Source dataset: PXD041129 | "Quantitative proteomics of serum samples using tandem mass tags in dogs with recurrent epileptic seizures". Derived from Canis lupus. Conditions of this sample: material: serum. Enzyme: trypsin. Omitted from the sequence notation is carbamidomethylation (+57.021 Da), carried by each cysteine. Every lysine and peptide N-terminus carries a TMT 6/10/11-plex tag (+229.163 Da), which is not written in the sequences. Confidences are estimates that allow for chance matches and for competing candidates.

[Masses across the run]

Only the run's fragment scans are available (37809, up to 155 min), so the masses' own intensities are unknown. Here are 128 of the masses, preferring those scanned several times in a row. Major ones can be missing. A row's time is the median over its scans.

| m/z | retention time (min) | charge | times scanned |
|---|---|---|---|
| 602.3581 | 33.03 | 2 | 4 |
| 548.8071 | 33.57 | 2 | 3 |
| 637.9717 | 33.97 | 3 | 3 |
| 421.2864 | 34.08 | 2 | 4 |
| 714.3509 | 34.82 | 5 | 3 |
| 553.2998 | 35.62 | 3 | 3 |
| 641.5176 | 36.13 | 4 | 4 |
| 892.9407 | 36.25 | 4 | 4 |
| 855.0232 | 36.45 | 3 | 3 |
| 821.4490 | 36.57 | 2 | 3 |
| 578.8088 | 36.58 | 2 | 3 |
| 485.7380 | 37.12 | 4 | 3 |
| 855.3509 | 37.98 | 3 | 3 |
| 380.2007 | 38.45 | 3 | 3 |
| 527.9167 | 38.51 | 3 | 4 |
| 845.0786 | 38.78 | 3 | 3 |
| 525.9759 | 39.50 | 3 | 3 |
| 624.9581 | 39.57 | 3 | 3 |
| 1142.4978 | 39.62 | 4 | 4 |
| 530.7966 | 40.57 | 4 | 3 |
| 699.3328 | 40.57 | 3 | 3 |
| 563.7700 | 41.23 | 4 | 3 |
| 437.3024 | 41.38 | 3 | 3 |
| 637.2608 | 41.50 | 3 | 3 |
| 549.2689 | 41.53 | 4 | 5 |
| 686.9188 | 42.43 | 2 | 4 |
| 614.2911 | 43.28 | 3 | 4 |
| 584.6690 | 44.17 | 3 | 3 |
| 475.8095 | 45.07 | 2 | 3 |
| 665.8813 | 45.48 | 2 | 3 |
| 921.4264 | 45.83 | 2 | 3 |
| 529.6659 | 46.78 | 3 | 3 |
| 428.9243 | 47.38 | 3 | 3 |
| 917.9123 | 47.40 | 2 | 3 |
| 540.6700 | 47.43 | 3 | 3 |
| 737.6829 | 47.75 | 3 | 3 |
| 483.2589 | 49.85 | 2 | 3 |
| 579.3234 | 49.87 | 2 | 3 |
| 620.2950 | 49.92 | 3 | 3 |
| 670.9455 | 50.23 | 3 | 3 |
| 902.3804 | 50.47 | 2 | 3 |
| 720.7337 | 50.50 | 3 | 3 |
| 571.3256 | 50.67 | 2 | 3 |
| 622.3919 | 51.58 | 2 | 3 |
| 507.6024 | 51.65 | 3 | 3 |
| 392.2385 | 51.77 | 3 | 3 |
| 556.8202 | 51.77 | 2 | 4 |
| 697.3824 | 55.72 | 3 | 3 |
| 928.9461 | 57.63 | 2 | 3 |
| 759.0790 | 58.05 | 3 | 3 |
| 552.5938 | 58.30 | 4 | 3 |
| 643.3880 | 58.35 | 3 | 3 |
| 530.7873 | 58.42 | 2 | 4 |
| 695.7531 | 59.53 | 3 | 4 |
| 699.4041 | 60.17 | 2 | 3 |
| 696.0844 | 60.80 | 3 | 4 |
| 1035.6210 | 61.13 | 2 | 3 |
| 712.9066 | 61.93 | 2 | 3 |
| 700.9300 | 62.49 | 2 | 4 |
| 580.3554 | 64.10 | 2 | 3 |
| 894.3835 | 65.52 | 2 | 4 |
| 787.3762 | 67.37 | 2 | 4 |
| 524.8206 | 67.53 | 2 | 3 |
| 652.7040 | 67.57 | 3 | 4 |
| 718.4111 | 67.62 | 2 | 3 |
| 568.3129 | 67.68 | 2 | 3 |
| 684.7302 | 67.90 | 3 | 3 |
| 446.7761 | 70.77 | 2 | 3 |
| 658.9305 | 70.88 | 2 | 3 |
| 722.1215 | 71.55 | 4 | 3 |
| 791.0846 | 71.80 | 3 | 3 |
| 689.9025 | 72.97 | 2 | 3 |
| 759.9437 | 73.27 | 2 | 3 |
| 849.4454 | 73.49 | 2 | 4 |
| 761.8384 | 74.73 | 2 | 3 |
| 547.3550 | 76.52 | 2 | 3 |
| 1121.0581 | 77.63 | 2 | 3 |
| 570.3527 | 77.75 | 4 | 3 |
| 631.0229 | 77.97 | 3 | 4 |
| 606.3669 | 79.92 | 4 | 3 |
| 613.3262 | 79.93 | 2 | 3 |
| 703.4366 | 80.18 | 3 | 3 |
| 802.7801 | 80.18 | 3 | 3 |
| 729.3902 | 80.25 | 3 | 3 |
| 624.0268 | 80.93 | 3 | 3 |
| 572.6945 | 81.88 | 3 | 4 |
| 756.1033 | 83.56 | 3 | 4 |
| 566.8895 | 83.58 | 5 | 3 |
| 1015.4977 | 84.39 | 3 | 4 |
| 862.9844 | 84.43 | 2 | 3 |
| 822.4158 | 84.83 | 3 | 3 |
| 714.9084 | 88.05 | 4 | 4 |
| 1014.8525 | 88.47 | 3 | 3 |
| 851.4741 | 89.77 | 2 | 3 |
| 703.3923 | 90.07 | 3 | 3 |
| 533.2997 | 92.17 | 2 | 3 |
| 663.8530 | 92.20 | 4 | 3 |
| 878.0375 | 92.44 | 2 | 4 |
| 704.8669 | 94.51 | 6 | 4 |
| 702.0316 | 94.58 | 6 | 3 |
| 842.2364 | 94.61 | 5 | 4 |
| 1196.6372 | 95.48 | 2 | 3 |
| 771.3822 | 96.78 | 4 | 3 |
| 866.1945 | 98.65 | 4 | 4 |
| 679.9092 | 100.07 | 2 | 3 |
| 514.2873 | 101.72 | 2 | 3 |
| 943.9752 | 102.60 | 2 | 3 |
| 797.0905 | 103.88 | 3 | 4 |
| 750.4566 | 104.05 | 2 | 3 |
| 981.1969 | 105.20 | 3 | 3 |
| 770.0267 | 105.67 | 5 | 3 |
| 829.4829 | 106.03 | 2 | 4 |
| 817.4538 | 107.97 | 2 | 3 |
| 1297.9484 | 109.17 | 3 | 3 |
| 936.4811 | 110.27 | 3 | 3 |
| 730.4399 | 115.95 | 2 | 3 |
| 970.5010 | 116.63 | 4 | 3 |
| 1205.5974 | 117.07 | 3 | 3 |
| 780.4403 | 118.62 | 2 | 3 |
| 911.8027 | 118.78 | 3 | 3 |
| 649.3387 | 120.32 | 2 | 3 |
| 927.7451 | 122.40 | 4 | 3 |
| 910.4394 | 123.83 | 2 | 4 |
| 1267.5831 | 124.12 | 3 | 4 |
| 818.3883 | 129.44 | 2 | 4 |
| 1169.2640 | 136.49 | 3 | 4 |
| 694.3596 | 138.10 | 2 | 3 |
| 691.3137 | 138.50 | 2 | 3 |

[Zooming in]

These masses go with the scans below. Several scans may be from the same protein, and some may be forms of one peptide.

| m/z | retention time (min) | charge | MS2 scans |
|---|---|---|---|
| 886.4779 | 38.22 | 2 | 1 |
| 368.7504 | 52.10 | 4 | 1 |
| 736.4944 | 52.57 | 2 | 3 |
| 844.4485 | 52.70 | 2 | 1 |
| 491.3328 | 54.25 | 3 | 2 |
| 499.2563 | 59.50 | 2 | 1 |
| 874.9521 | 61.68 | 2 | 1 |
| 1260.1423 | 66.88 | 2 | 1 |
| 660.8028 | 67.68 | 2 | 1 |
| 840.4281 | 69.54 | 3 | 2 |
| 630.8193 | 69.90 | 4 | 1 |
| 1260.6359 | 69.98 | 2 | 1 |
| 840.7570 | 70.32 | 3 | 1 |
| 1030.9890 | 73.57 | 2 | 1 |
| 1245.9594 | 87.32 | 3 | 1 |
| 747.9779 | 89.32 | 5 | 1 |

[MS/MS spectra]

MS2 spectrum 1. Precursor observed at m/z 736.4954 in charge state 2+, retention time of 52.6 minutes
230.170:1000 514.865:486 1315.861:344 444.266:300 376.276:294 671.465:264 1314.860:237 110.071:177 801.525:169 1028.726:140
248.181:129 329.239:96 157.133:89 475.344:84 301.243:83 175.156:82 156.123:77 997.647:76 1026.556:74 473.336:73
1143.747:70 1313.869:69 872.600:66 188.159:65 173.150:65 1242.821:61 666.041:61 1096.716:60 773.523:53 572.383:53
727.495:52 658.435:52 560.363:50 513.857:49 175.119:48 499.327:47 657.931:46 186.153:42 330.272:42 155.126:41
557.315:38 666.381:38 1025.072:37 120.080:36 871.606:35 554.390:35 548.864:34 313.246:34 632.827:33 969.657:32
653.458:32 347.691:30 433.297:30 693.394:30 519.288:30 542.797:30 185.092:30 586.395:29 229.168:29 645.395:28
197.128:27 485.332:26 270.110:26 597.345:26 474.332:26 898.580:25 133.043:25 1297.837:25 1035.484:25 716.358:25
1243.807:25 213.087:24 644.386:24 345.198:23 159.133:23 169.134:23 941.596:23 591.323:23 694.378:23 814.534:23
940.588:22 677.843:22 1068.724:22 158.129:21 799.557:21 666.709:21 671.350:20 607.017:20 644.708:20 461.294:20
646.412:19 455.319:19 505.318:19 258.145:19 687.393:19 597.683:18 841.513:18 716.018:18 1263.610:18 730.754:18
Best match: VDKPVVK
Confidence: very strong
Protein: Ig-like domain-containing protein (A0A8I3P2N6)
Peak assignments:
- 376.276: y(1) +K
- 475.344: y(2) +V
- 671.465: y(4) +PV
- 1028.726: y(5) +K
- 514.865: y(5)++
- 1143.747: y(6) +D
- 572.383: y(6)++
- 329.239: b(1) +V
- 444.266: b(2) +D
- 801.525: b(3) +K
- 898.580: b(4) +P
- 997.647: b(5) +V
- 499.327: b(5)++
- 1096.716: b(6) +V
- 548.864: b(6)++
- 653.458: y(4)-H2O
- 301.243: a(1)
- 773.523: a(3)
- 969.657: a(5)
- 1068.724: a(6)
- 727.495: parent-H2O++
- 554.390: internal-KPV
- 230.170: intact tag

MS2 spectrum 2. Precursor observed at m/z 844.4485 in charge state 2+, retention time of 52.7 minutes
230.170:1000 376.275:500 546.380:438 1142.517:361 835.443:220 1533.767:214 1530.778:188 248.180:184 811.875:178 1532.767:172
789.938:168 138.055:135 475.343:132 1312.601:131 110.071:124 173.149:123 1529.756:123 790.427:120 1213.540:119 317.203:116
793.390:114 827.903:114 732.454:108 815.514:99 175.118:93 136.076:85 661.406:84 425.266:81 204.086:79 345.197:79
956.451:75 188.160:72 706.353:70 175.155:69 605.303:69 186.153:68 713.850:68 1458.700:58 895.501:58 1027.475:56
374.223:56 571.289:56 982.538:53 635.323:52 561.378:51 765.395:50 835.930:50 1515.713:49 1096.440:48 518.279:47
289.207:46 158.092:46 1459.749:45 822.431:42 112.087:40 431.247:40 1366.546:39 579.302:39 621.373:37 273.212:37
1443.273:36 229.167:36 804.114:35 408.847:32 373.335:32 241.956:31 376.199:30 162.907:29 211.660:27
Best match: SGGSSTSYADAVK
Confidence: very strong
Protein: Ig-like domain-containing protein (A0A8I3P2N6)
Peak assignments:
- 376.275: y(1) +K
- 475.343: y(2) +V
- 546.380: y(3) +A
- 661.406: y(4) +D
- 732.454: y(5) +A
- 895.501: y(6) +Y
- 982.538: y(7) +S
- 317.203: b(1) +S
- 374.223: b(2) +G
- 431.247: b(3) +G
- 518.279: b(4) +S
- 605.303: b(5) +S
- 706.353: b(6) +T
- 793.390: b(7) +S
- 956.451: b(8) +Y
- 1027.475: b(9) +A
- 1142.517: b(10) +D
- 1213.540: b(11) +A
- 1312.601: b(12) +V
- 289.207: a(1)
- 765.395: a(7)
- 835.443: parent-H2O++
- 835.930: parent-NH3++
- 136.076: imm(Y)
- 230.170: intact tag

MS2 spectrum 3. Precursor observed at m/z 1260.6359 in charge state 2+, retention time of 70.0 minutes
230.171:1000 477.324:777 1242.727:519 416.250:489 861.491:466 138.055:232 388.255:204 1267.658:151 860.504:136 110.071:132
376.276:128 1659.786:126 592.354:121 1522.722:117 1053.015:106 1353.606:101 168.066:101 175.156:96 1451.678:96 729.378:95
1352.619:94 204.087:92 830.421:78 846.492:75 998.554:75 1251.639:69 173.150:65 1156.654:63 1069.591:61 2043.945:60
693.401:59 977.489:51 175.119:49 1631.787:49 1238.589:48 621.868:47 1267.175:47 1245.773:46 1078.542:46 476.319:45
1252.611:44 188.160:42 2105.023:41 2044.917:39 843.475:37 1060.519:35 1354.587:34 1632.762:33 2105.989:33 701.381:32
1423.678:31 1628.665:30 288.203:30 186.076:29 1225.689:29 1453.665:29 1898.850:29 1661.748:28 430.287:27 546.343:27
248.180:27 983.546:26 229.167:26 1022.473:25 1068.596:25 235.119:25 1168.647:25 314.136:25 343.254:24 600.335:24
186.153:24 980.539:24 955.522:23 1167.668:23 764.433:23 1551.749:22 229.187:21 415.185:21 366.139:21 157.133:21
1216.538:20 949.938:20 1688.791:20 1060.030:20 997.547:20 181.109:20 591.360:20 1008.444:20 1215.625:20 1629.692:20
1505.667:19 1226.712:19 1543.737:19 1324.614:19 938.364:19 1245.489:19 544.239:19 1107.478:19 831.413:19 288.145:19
Best match: WPSETFTCNVAHPATN(deam)TK
Confidence: very strong
Protein: Ig-like domain-containing protein (A0A8I3P2N6)
Peak assignments:
- 376.276: y(1) +K
- 477.324: y(2) +T
- 592.354: y(3) +N(deam)
- 693.401: y(4) +T
- 764.433: y(5) +A
- 861.491: y(6) +P
- 998.554: y(7) +H
- 1069.591: y(8) +A
- 1168.647: y(9) +V
- 2105.023: y(17)
- 1053.015: y(17)++
- 416.250: b(1) +W
- 600.335: b(3) +PS
- 729.378: b(4) +E
- 830.421: b(5) +T
- 977.489: b(6) +F
- 1078.542: b(7) +T
- 1238.589: b(8) +C
- 1352.619: b(9) +N
- 1451.678: b(10) +V
- 1522.722: b(11) +A
- 1659.786: b(12) +H
- 2043.945: b(16)
- 1022.473: b(16)++
- 843.475: y(6)-H2O
- 980.539: y(7)-H2O
- 1060.519: b(7)-H2O
- 388.255: a(1)
- 701.381: a(4)
- 1324.614: a(9)
- 1631.787: a(12)
- 1251.639: parent-H2O++
- 235.119: internal-HP
- 314.136: internal-PSE
- 415.185: internal-PSET
- 110.071: imm(H)
- 230.171: intact tag

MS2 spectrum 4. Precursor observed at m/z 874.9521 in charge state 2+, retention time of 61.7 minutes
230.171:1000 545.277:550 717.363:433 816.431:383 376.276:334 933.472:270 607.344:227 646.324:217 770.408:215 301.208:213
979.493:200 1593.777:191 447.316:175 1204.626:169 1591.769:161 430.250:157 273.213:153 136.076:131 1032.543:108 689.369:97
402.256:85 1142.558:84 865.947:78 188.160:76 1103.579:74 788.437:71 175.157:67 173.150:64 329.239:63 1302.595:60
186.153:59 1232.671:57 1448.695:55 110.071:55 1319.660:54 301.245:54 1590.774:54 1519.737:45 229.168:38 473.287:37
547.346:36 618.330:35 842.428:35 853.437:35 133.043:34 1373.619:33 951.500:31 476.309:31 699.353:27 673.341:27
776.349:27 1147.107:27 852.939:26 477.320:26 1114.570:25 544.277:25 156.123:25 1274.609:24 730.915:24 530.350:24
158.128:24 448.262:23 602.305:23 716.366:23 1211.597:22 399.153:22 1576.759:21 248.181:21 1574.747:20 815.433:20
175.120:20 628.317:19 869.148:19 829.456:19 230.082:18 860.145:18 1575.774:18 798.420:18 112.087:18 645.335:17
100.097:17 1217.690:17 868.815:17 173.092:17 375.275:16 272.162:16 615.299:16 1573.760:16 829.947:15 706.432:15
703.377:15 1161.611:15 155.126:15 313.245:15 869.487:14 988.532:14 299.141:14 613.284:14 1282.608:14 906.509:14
Best match: AEDTAVYYCAK
Confidence: very strong
Protein: Ig-like domain-containing protein (A0A8I3P2N6)
Peak assignments:
- 376.276: y(1) +K
- 447.316: y(2) +A
- 607.344: y(3) +C
- 770.408: y(4) +Y
- 933.472: y(5) +Y
- 1032.543: y(6) +V
- 1103.579: y(7) +A
- 1204.626: y(8) +T
- 1319.660: y(9) +D
- 1448.695: y(10) +E
- 301.208: b(1) +A
- 430.250: b(2) +E
- 545.277: b(3) +D
- 646.324: b(4) +T
- 717.363: b(5) +A
- 816.431: b(6) +V
- 979.493: b(7) +Y
- 1142.558: b(8) +Y
- 1302.595: b(9) +C
- 1373.619: b(10) +A
- 628.317: b(4)-H2O
- 699.353: b(5)-H2O
- 798.420: b(6)-H2O
- 273.213: a(1)
- 402.256: a(2)
- 618.330: a(4)
- 689.369: a(5)
- 788.437: a(6)
- 951.500: a(7)
- 1114.570: a(8)
- 865.947: parent-H2O++
- 173.092: internal-TA
- 272.162: internal-TAV
- 133.043: imm(C(cam))
- 136.076: imm(Y)
- 230.171: intact tag

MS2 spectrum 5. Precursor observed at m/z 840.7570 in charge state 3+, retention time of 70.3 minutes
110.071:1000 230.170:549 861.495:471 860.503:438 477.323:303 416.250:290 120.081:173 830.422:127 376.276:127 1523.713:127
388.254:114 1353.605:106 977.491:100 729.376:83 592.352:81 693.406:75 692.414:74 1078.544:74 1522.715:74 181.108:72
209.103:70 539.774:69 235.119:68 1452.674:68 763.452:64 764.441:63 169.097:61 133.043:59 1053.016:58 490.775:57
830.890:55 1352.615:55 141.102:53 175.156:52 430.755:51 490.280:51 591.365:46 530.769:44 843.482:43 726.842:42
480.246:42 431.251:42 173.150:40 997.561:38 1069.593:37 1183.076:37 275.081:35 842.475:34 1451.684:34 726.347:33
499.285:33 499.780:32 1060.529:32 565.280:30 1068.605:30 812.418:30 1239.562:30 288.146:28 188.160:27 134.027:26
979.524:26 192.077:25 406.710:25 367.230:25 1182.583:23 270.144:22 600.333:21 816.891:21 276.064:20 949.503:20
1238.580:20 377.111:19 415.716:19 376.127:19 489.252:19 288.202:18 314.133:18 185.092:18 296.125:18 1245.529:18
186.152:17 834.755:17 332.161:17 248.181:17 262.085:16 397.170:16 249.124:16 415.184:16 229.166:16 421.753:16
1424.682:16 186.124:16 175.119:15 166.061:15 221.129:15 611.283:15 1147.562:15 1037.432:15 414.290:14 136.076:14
The same neutral mass as scan 3, in a different charge state and at about the same time. A modification may sit on another residue here, which would move the fragments between the two sites. Recurring here: scan 3's b(4), b(5), b(6), b(7), b(8), y(1), y(2) and y(17)++.
Best match: WPSETFTCN(deam)VAHPATNTK
Confidence: strong
Protein: Ig-like domain-containing protein (A0A8I3P2N6)
Peak assignments:
- 376.276: y(1) +K
- 477.323: y(2) +T
- 591.365: y(3) +N
- 692.414: y(4) +T
- 763.452: y(5) +A
- 860.503: y(6) +P
- 430.755: y(6)++
- 997.561: y(7) +H
- 499.285: y(7)++
- 1068.605: y(8) +A
- 1053.016: y(17)++
- 416.250: b(1) +W
- 600.333: b(3) +PS
- 729.376: b(4) +E
- 830.422: b(5) +T
- 977.491: b(6) +F
- 1078.544: b(7) +T
- 1238.580: b(8) +C
- 1353.605: b(9) +N(deam)
- 1452.674: b(10) +V
- 1523.713: b(11) +A
- 830.890: b(12)++ +H
- 843.482: y(6)-NH3
- 421.753: y(6)-H2O++
- 490.280: y(7)-H2O++
- 490.775: y(7)-NH3++
- 812.418: b(5)-H2O
- 1060.529: b(7)-H2O
- 388.254: a(1)
- 949.503: a(6)
- 834.755: parent-H2O+++
- 141.102: internal-PA-CO
- 169.097: internal-PA
- 181.108: internal-AH-CO
- 185.092: internal-PS
- 209.103: internal-AH
- 221.129: internal-TF-CO
- 235.119: internal-HP
- 249.124: internal-TF
- 262.085: internal-TC
- 270.144: internal-PAT
- 276.064: internal-CN(deam)
- 296.125: internal-PSE-H2O
- 314.133: internal-PSE
- 377.111: internal-TCN(deam)
- 415.184: internal-PSET
- 110.071: imm(H)
- 120.081: imm(F)
- 133.043: imm(C(cam))
- 230.170: intact tag

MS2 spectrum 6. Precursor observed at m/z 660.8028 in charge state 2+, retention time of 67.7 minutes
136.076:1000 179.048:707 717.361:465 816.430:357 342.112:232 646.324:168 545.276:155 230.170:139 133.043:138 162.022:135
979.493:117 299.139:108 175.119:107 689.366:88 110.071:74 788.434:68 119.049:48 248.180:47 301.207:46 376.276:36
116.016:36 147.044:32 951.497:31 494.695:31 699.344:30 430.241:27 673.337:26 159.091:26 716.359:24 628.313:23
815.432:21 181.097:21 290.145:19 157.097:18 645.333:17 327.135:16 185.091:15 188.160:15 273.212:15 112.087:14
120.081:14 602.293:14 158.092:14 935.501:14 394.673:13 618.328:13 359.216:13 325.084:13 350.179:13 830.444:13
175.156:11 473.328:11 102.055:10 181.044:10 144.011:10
Relative to scan 4, the neutral mass is about 428.30 Da lighter. The peaks in common include scan 4's b(1), b(3), b(4), b(5), b(6) and b(7). Shifted by that mass: scan 4's y(3) to 179.048 (y(1) here), y(4) to 342.112 (y(2) here).
Best match: AEDTAVYYC
Confidence: very strong
Protein: Ig-like domain-containing protein (A0A8I3P2N6)
Peak assignments:
- 179.048: y(1) +C
- 342.112: y(2) +Y
- 301.207: b(1) +A
- 545.276: b(3) +ED
- 646.324: b(4) +T
- 717.361: b(5) +A
- 816.430: b(6) +V
- 979.493: b(7) +Y
- 628.313: b(4)-H2O
- 699.344: b(5)-H2O
- 273.212: a(1)
- 618.328: a(4)
- 689.366: a(5)
- 788.434: a(6)
- 951.497: a(7)
- 299.139: internal-YY-CO
- 327.135: internal-YY
- 102.055: imm(E)
- 133.043: imm(C(cam))
- 136.076: imm(Y)
- 230.170: intact tag

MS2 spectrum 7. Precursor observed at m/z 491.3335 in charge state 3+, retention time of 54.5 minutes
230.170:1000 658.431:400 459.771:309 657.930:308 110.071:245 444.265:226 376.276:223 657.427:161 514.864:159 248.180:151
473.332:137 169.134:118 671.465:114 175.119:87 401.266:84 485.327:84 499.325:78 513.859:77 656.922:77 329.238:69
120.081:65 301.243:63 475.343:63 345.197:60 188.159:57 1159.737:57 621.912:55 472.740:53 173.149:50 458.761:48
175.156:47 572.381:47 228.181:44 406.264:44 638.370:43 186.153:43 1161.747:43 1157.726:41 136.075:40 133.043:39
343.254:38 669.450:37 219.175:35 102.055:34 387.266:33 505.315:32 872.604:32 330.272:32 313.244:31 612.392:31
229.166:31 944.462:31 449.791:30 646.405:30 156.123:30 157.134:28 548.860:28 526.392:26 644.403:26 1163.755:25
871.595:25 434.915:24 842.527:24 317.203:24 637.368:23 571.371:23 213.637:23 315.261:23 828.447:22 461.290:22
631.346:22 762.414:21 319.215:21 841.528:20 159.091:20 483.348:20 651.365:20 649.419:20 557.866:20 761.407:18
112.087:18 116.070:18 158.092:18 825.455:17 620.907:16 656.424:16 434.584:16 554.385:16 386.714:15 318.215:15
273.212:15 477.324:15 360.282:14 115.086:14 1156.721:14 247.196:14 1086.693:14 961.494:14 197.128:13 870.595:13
Same neutral mass as scan 1, at another charge, but 2 min later. Recurring here: scan 1's b(2), b(5)++, b(6)++, y(1), y(2), y(4), y(5)++ and y(6)++.
Best match: VDKPVVK
Confidence: very strong
Protein: Ig-like domain-containing protein (A0A8I3P2N6)
Peak assignments:
- 376.276: y(1) +K
- 475.343: y(2) +V
- 671.465: y(4) +PV
- 514.864: y(5)++ +K
- 572.381: y(6)++ +D
- 329.238: b(1) +V
- 444.265: b(2) +D
- 401.266: b(3)++ +K
- 449.791: b(4)++ +P
- 499.325: b(5)++ +V
- 548.860: b(6)++ +V
- 301.243: a(1)
- 485.327: parent-H2O+++
- 230.170: intact tag

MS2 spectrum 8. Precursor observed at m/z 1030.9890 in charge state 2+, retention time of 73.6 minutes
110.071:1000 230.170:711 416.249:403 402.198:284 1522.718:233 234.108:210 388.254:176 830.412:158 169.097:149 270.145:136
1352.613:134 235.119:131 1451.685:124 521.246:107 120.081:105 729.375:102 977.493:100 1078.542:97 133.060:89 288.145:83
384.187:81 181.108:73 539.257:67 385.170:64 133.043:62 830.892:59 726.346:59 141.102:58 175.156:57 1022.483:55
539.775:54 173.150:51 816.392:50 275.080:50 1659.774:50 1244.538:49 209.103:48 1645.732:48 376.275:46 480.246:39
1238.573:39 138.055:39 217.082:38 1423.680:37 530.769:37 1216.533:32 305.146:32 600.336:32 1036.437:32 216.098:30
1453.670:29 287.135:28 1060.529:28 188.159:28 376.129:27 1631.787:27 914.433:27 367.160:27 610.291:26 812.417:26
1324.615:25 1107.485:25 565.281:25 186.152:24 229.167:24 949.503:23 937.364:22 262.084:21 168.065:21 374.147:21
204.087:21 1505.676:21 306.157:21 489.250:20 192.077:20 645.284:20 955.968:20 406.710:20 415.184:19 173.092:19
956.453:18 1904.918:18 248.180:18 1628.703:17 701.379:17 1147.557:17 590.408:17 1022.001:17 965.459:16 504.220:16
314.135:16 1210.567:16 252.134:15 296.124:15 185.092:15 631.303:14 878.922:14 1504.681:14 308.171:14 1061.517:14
Compared with scan 5, this peptide measures about 459.29 Da lighter. Recurring here: scan 5's b(1), b(3), b(4), b(6), b(7) and b(8).
Best match: WPSETFTCNVAHPATN
Confidence: very strong
Protein: Ig-like domain-containing protein (A0A8I3P2N6)
Peak assignments:
- 133.060: y(1) +N
- 234.108: y(2) +T
- 305.146: y(3) +A
- 402.198: y(4) +P
- 539.257: y(5) +H
- 610.291: y(6) +A
- 1645.732: y(15)
- 416.249: b(1) +W
- 600.336: b(3) +PS
- 729.375: b(4) +E
- 977.493: b(6) +TF
- 1078.542: b(7) +T
- 1238.573: b(8) +C
- 1352.613: b(9) +N
- 1451.685: b(10) +V
- 1522.718: b(11) +A
- 1659.774: b(12) +H
- 878.922: b(13)++ +P
- 914.433: b(14)++ +A
- 216.098: y(2)-H2O
- 217.082: y(2)-NH3
- 287.135: y(3)-H2O
- 384.187: y(4)-H2O
- 385.170: y(4)-NH3
- 521.246: y(5)-H2O
- 1628.703: y(15)-NH3
- 812.417: b(5)-H2O
- 1060.529: b(7)-H2O
- 1505.676: b(11)-NH3
- 956.453: b(15)-NH3++
- 388.254: a(1)
- 701.379: a(4)
- 949.503: a(6)
- 1324.615: a(9)
- 1423.680: a(10)
- 1631.787: a(12)
- 1022.483: parent-NH3++
- 141.102: internal-PA-CO
- 169.097: internal-PA
- 173.092: internal-AT
- 181.108: internal-AH-CO
- 185.092: internal-PS
- 209.103: internal-AH
- 235.119: internal-HP
- 252.134: internal-PAT-H2O
- 262.084: internal-TC
- 270.145: internal-PAT
- 275.080: internal-CN
- 296.124: internal-PSE-H2O
- 306.157: internal-AHP
- 308.171: internal-VAH
- 314.135: internal-PSE
- 374.147: internal-CNV
- 376.129: internal-TCN
- 415.184: internal-PSET
- 110.071: imm(H)
- 120.081: imm(F)
- 133.043: imm(C(cam))
- 230.170: intact tag

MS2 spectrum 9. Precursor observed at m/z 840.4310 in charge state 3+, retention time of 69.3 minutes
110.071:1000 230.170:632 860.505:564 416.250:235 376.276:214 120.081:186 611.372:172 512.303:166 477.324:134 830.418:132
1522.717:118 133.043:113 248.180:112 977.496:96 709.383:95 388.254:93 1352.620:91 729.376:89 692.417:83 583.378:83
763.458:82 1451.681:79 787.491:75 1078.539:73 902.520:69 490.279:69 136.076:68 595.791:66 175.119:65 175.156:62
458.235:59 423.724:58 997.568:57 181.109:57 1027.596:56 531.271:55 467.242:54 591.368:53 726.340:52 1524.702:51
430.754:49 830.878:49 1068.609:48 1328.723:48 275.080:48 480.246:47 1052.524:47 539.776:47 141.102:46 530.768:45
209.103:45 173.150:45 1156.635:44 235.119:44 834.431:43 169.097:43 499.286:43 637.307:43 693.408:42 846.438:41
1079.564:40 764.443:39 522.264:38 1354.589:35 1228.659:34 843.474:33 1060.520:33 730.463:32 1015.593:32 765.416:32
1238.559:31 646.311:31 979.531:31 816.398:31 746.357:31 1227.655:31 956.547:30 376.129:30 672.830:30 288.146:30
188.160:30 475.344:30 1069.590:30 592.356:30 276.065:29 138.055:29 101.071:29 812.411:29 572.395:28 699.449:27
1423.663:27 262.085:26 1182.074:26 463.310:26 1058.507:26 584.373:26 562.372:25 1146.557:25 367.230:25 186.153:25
Relative to scan 5, the neutral mass is about 0.98 Da lighter. Shared peaks include scan 5's y(3), y(4), y(5), y(6), y(6)++, y(7), y(7)++ and y(8). Shifted by that mass, divided by the ion's charge: that scan's b(9) to 1352.620, b(10) to 1451.681, b(11) to 1522.717, y(17)++ to 1052.524.
Best match: WPSETFTCNVAHPATNTK
Confidence: very strong
Protein: Ig-like domain-containing protein (A0A8I3P2N6)
Peak assignments:
- 376.276: y(1) +K
- 477.324: y(2) +T
- 591.368: y(3) +N
- 692.417: y(4) +T
- 763.458: y(5) +A
- 860.505: y(6) +P
- 430.754: y(6)++
- 997.568: y(7) +H
- 499.286: y(7)++
- 1068.609: y(8) +A
- 1052.524: y(17)++
- 416.250: b(1) +W
- 729.376: b(4) +PSE
- 830.418: b(5) +T
- 977.496: b(6) +F
- 1078.539: b(7) +T
- 1238.559: b(8) +C
- 1352.620: b(9) +N
- 1451.681: b(10) +V
- 1522.717: b(11) +A
- 843.474: y(6)-NH3
- 490.279: y(7)-H2O++
- 812.411: b(5)-H2O
- 1060.520: b(7)-H2O
- 388.254: a(1)
- 834.431: parent-H2O+++
- 141.102: internal-PA-CO
- 169.097: internal-PA
- 181.109: internal-AH-CO
- 209.103: internal-AH
- 235.119: internal-HP
- 262.085: internal-TC
- 275.080: internal-CN
- 376.129: internal-TCN
- 110.071: imm(H)
- 120.081: imm(F)
- 133.043: imm(C(cam))
- 230.170: intact tag

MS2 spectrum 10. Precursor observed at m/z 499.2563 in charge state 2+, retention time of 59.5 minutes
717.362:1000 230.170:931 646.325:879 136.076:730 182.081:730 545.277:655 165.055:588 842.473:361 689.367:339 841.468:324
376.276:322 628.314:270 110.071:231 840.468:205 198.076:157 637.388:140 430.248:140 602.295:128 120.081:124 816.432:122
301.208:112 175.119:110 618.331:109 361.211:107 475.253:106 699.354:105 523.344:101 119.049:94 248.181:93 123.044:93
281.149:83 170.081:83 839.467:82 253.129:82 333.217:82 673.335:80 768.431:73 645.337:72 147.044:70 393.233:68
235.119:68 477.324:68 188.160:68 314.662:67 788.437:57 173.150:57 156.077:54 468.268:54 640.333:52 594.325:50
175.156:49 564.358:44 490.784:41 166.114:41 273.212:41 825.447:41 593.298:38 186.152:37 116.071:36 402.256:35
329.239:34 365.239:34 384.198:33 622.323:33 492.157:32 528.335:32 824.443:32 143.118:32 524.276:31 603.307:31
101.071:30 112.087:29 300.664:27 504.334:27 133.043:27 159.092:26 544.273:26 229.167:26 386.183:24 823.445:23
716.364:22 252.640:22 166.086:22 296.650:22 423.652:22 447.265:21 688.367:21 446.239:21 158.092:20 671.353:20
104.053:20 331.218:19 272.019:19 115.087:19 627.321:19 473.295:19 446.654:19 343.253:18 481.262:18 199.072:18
Relative to scan 6, this peptide measures about 323.09 Da lighter. Recurring here: that scan's b(1), b(3), b(4), b(5) and b(6).
Best match: AEDTAVY
Confidence: very strong
Protein: Ig-like domain-containing protein (A0A8I3P2N6)
Peak assignments:
- 182.081: y(1) +Y
- 281.149: y(2) +V
- 301.208: b(1) +A
- 430.248: b(2) +E
- 545.277: b(3) +D
- 646.325: b(4) +T
- 717.362: b(5) +A
- 816.432: b(6) +V
- 628.314: b(4)-H2O
- 699.354: b(5)-H2O
- 273.212: a(1)
- 402.256: a(2)
- 618.331: a(4)
- 689.367: a(5)
- 788.437: a(6)
- 136.076: imm(Y)
- 230.170: intact tag

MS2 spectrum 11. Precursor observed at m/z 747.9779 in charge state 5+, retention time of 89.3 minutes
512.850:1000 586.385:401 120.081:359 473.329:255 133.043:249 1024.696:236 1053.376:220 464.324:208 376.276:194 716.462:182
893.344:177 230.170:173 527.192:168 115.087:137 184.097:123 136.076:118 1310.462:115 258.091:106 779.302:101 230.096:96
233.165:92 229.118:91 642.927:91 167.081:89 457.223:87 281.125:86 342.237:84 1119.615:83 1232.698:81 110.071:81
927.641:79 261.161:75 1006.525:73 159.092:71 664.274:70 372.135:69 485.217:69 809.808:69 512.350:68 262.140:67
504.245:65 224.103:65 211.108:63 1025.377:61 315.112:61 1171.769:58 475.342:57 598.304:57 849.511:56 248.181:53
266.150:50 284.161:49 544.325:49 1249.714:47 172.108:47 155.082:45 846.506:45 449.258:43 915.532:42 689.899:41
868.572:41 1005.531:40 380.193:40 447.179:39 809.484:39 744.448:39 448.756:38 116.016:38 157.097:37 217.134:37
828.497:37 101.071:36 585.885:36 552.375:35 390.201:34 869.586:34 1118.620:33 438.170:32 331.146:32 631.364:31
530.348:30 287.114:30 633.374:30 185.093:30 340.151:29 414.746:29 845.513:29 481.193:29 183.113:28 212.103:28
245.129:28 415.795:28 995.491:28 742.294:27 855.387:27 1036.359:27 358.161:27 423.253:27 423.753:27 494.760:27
Best match: CNCN(deam)NCPCPGCGLLGGPSVFIFPPKPK
Confidence: strong
Protein: Ig-like domain-containing protein (A0A8I3P2N6)
Peak assignments:
- 376.276: y(1) +K
- 473.329: y(2) +P
- 415.795: y(3)++ +K
- 927.641: y(4) +P
- 464.324: y(4)++
- 1024.696: y(5) +P
- 512.850: y(5)++
- 342.237: y(5)+++
- 1171.769: y(6) +F
- 586.385: y(6)++
- 642.927: y(7)++ +I
- 716.462: y(8)++ +F
- 390.201: b(1) +C
- 504.245: b(2) +N
- 664.274: b(3) +C
- 779.302: b(4) +N(deam)
- 893.344: b(5) +N
- 1053.376: b(6) +C
- 1310.462: b(8) +PC
- 1036.359: b(6)-NH3
- 1025.377: a(6)
- 155.082: internal-PG
- 157.097: internal-PS-CO
- 167.081: internal-PS-H2O
- 185.093: internal-PS
- 212.103: internal-GGP
- 217.134: internal-FP-CO
- 230.096: internal-CP-CO
- 233.165: internal-FI-CO
- 245.129: internal-FP
- 258.091: internal-CP
- 261.161: internal-FI
- 266.150: internal-PSV-H2O
- 284.161: internal-PSV
- 315.112: internal-CPG
- 331.146: internal-CGL
- 372.135: internal-NCP
- 485.217: internal-PGCGL
- 552.375: internal-PPK
- 598.304: internal-PGCGLL
- 120.081: imm(F)
- 133.043: imm(C(cam))
- 230.170: intact tag

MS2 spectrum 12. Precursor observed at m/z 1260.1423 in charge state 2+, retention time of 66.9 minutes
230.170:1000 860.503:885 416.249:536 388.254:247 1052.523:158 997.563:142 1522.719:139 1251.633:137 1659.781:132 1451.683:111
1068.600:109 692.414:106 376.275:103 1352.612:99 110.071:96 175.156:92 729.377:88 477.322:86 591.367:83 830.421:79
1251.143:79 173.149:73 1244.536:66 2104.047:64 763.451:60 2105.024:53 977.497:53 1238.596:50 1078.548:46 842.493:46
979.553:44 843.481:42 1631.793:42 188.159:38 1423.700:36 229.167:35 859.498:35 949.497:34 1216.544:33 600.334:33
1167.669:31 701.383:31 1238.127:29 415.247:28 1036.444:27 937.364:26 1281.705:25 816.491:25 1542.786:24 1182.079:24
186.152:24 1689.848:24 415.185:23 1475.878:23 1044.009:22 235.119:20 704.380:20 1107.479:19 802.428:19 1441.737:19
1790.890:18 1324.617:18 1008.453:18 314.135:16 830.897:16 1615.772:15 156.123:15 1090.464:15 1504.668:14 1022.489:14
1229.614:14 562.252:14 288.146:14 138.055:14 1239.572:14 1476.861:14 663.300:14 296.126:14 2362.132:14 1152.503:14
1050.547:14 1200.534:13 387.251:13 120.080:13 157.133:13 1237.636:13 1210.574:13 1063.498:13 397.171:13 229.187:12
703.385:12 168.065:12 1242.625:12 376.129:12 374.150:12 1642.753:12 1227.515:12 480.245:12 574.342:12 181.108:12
Same neutral mass as scan 9, at another charge, but 2 min earlier. Shared peaks include scan 9's y(2), y(3), y(4), y(5), y(6), y(7), y(8) and y(17)++.
Best match: WPSETFTCNVAHPATNTK
Confidence: very strong
Protein: Ig-like domain-containing protein (A0A8I3P2N6)
Peak assignments:
- 376.275: y(1) +K
- 477.322: y(2) +T
- 591.367: y(3) +N
- 692.414: y(4) +T
- 763.451: y(5) +A
- 860.503: y(6) +P
- 997.563: y(7) +H
- 1068.600: y(8) +A
- 1167.669: y(9) +V
- 1281.705: y(10) +N
- 1441.737: y(11) +C
- 1542.786: y(12) +T
- 1689.848: y(13) +F
- 2104.047: y(17)
- 1052.523: y(17)++
- 416.249: b(1) +W
- 600.334: b(3) +PS
- 729.377: b(4) +E
- 830.421: b(5) +T
- 977.497: b(6) +F
- 1078.548: b(7) +T
- 1352.612: b(9) +CN
- 1451.683: b(10) +V
- 1522.719: b(11) +A
- 1659.781: b(12) +H
- 574.342: y(3)-NH3
- 842.493: y(6)-H2O
- 843.481: y(6)-NH3
- 979.553: y(7)-H2O
- 1044.009: y(17)-NH3++
- 1642.753: b(12)-NH3
- 1063.498: b(17)-H2O++
- 388.254: a(1)
- 701.383: a(4)
- 802.428: a(5)
- 949.497: a(6)
- 1050.547: a(7)
- 1324.617: a(9)
- 1631.793: a(12)
- 1251.143: parent-H2O++
- 1251.633: parent-NH3++
- 235.119: internal-HP
- 296.126: internal-PSE-H2O
- 314.135: internal-PSE
- 374.150: internal-CNV
- 376.129: internal-TCN
- 415.185: internal-PSET
- 562.252: internal-PSETF
- 663.300: internal-PSETFT
- 110.071: imm(H)
- 120.080: imm(F)
- 230.170: intact tag

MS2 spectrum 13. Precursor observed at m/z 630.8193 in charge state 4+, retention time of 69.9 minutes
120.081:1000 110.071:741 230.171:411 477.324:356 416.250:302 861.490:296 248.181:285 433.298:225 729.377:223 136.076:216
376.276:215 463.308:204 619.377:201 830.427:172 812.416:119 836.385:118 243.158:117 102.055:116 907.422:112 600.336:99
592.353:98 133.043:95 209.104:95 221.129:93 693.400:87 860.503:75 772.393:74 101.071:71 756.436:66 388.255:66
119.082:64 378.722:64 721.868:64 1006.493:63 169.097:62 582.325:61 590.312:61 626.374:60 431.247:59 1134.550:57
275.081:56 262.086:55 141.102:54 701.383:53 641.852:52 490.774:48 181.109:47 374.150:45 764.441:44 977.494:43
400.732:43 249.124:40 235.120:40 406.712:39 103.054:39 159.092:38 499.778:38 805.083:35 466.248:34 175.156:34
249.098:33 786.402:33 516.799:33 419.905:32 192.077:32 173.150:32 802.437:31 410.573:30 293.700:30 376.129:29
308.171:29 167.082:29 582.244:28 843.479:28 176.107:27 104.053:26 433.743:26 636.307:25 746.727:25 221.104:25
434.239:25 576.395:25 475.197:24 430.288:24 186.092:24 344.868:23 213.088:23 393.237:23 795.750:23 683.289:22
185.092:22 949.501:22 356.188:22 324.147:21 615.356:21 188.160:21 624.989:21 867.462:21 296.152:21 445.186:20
The same neutral mass as scan 5, at another charge and at about the same time. A modification may sit on another residue here, which would move the fragments between the two sites. The peaks in common include that scan's b(1), b(3), b(4), b(5), b(6), y(1) and y(2).
Best match: WPSETFTCNVAHPATN(deam)TK
Confidence: very strong
Protein: Ig-like domain-containing protein (A0A8I3P2N6)
Peak assignments:
- 376.276: y(1) +K
- 477.324: y(2) +T
- 592.353: y(3) +N(deam)
- 693.400: y(4) +T
- 764.441: y(5) +A
- 861.490: y(6) +P
- 431.247: y(6)++
- 499.778: y(7)++ +H
- 641.852: y(10)++ +NVA
- 721.868: y(11)++ +C
- 772.393: y(12)++ +T
- 416.250: b(1) +W
- 600.336: b(3) +PS
- 729.377: b(4) +E
- 830.427: b(5) +T
- 977.494: b(6) +F
- 843.479: y(6)-H2O
- 490.774: y(7)-H2O++
- 582.325: b(3)-H2O
- 812.416: b(5)-H2O
- 388.255: a(1)
- 701.383: a(4)
- 802.437: a(5)
- 949.501: a(6)
- 141.102: internal-PA-CO
- 167.082: internal-PS-H2O
- 169.097: internal-PA
- 181.109: internal-AH-CO
- 185.092: internal-PS
- 209.104: internal-AH
- 221.129: internal-TF-CO
- 235.120: internal-HP
- 249.124: internal-TF
- 262.086: internal-TC
- 275.081: internal-CN
- 308.171: internal-VAH
- 374.150: internal-CNV
- 376.129: internal-TCN
- 445.186: internal-CNVA
- 475.197: internal-TCNV
- 102.055: imm(E)
- 110.071: imm(H)
- 120.081: imm(F)
- 133.043: imm(C(cam))
- 159.092: imm(W)
- 230.171: intact tag

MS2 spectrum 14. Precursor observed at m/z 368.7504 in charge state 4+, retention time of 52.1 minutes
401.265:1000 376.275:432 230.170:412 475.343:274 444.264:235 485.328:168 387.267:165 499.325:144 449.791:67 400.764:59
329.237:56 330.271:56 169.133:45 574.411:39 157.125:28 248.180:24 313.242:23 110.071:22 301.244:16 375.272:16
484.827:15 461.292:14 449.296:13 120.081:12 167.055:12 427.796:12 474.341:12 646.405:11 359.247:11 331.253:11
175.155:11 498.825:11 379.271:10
The same neutral mass as scan 1, in a different charge state and at about the same time. The peaks in common include scan 1's b(1), b(2), b(5)++, y(1) and y(2).
Best match: VDKPVVK
Confidence: very strong
Protein: Ig-like domain-containing protein (A0A8I3P2N6)
Peak assignments:
- 376.275: y(1) +K
- 475.343: y(2) +V
- 574.411: y(3) +V
- 329.237: b(1) +V
- 444.264: b(2) +D
- 401.265: b(3)++ +K
- 449.791: b(4)++ +P
- 499.325: b(5)++ +V
- 359.247: y(1)-NH3
- 301.244: a(1)
- 230.170: intact tag

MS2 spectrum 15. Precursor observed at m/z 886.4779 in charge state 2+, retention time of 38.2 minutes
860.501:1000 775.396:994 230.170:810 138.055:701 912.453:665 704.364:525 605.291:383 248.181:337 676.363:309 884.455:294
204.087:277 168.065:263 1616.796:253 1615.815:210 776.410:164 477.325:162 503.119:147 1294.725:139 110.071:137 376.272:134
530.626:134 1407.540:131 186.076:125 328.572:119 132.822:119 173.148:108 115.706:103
Against scan 12, the neutral mass is about 747.33 Da lighter. The peaks in common include scan 12's y(1), y(2) and y(6). Moved by the same mass: scan 12's b(9) to 605.291 (b(3) here), b(10) to 704.364 (b(4) here), b(11) to 775.396 (b(5) here), b(12) to 912.453 (b(6) here).
Best match: TCNVAHPATNTK
Confidence: very strong
Protein: Ig-like domain-containing protein (A0A8I3P2N6)
Peak assignments:
- 376.272: y(1) +K
- 477.325: y(2) +T
- 860.501: y(6)
- 605.291: b(3) +TCN
- 704.364: b(4) +V
- 775.396: b(5) +A
- 912.453: b(6) +H
- 676.363: a(4)
- 884.455: a(6)
- 110.071: imm(H)
- 230.170: intact tag

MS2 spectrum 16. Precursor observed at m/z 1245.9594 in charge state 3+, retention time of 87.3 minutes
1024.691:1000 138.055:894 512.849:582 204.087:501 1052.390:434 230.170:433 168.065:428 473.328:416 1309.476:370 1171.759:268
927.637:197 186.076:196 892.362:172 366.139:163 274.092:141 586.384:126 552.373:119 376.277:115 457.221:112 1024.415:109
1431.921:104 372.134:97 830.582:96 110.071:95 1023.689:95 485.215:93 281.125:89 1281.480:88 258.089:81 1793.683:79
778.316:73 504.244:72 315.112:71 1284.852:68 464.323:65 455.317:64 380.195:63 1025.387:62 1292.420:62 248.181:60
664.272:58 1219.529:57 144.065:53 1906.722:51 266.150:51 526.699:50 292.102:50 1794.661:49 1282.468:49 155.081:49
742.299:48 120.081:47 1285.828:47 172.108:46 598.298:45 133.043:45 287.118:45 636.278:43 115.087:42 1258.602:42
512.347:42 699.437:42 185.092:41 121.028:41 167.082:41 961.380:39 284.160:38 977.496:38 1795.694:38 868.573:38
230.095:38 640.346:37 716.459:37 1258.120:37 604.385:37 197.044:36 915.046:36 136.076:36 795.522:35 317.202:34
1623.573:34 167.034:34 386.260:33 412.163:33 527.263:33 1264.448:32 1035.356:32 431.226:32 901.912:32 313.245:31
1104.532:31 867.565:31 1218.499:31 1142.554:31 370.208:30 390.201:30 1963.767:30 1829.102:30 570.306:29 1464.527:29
Best match: CNCNNCPCPGCGLLGGPSVFIFPPKPK picked at isotope +1
Confidence: very strong
Protein: Ig-like domain-containing protein (A0A8I3P2N6)
Peak assignments:
- 376.277: y(1) +K
- 473.328: y(2) +P
- 830.582: y(3) +K
- 927.637: y(4) +P
- 464.323: y(4)++
- 1024.691: y(5) +P
- 512.849: y(5)++
- 1171.759: y(6) +F
- 586.384: y(6)++
- 1284.852: y(7) +I
- 1431.921: y(8) +F
- 716.459: y(8)++
- 1829.102: y(13)
- 915.046: y(13)++
- 390.201: b(1) +C
- 504.244: b(2) +N
- 664.272: b(3) +C
- 778.316: b(4) +N
- 892.362: b(5) +N
- 1052.390: b(6) +C
- 1309.476: b(8) +PC
- 1623.573: b(11) +PGC
- 1793.683: b(13) +GL
- 1963.767: b(15) +LG
- 455.317: y(2)-H2O
- 1035.356: b(6)-NH3
- 636.278: a(3)
- 1281.480: a(8)
- 155.081: internal-PG
- 167.082: internal-PS-H2O
- 185.092: internal-PS
- 230.095: internal-CP-CO
- 258.089: internal-CP
- 266.150: internal-PSV-H2O
- 284.160: internal-PSV
- 315.112: internal-CPG
- 372.134: internal-NCP
- 412.163: internal-PCPG
- 431.226: internal-PSVF
- 485.215: internal-PGCGL
- 552.373: internal-PPK
- 598.298: internal-PGCGLL
- 699.437: internal-FPPK
- 120.081: imm(F)
- 133.043: imm(C(cam))
- 230.170: intact tag

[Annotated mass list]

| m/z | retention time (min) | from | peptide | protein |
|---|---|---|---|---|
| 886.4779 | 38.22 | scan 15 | TCNVAHPATNTK | Ig-like domain-containing protein (A0A8I3P2N6) |
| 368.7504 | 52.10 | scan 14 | VDKPVVK | Ig-like domain-containing protein (A0A8I3P2N6) |
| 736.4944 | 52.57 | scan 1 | VDKPVVK | Ig-like domain-containing protein (A0A8I3P2N6) |
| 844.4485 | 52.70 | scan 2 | SGGSSTSYADAVK | Ig-like domain-containing protein (A0A8I3P2N6) |
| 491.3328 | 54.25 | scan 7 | VDKPVVK | Ig-like domain-containing protein (A0A8I3P2N6) |
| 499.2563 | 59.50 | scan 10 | AEDTAVY | Ig-like domain-containing protein (A0A8I3P2N6) |
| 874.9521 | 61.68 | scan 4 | AEDTAVYYCAK | Ig-like domain-containing protein (A0A8I3P2N6) |
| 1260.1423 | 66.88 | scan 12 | WPSETFTCNVAHPATNTK | Ig-like domain-containing protein (A0A8I3P2N6) |
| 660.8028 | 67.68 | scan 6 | AEDTAVYYC | Ig-like domain-containing protein (A0A8I3P2N6) |
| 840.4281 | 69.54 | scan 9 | WPSETFTCNVAHPATNTK | Ig-like domain-containing protein (A0A8I3P2N6) |
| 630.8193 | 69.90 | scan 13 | WPSETFTCNVAHPATN(deam)TK | Ig-like domain-containing protein (A0A8I3P2N6) |
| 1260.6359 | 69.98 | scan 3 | WPSETFTCNVAHPATN(deam)TK | Ig-like domain-containing protein (A0A8I3P2N6) |
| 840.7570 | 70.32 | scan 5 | WPSETFTCN(deam)VAHPATNTK | Ig-like domain-containing protein (A0A8I3P2N6) |
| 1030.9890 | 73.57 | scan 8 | WPSETFTCNVAHPATN | Ig-like domain-containing protein (A0A8I3P2N6) |
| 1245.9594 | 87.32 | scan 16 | CNCNNCPCPGCGLLGGPSVFIFPPKPK picked at isotope +1 | Ig-like domain-containing protein (A0A8I3P2N6) |
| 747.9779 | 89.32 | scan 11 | CNCN(deam)NCPCPGCGLLGGPSVFIFPPKPK | Ig-like domain-containing protein (A0A8I3P2N6) |

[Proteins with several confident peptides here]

- Scans 1, 2, 3, 4, 5, 6, 7, 8, 9, 10, 11, 12, 13, 14, 15 and 16: 9 peptides of Ig-like domain-containing protein (A0A8I3P2N6). These scans cover residues 72-84, 107-117, 215-239 and 245-271 of its 472 residues.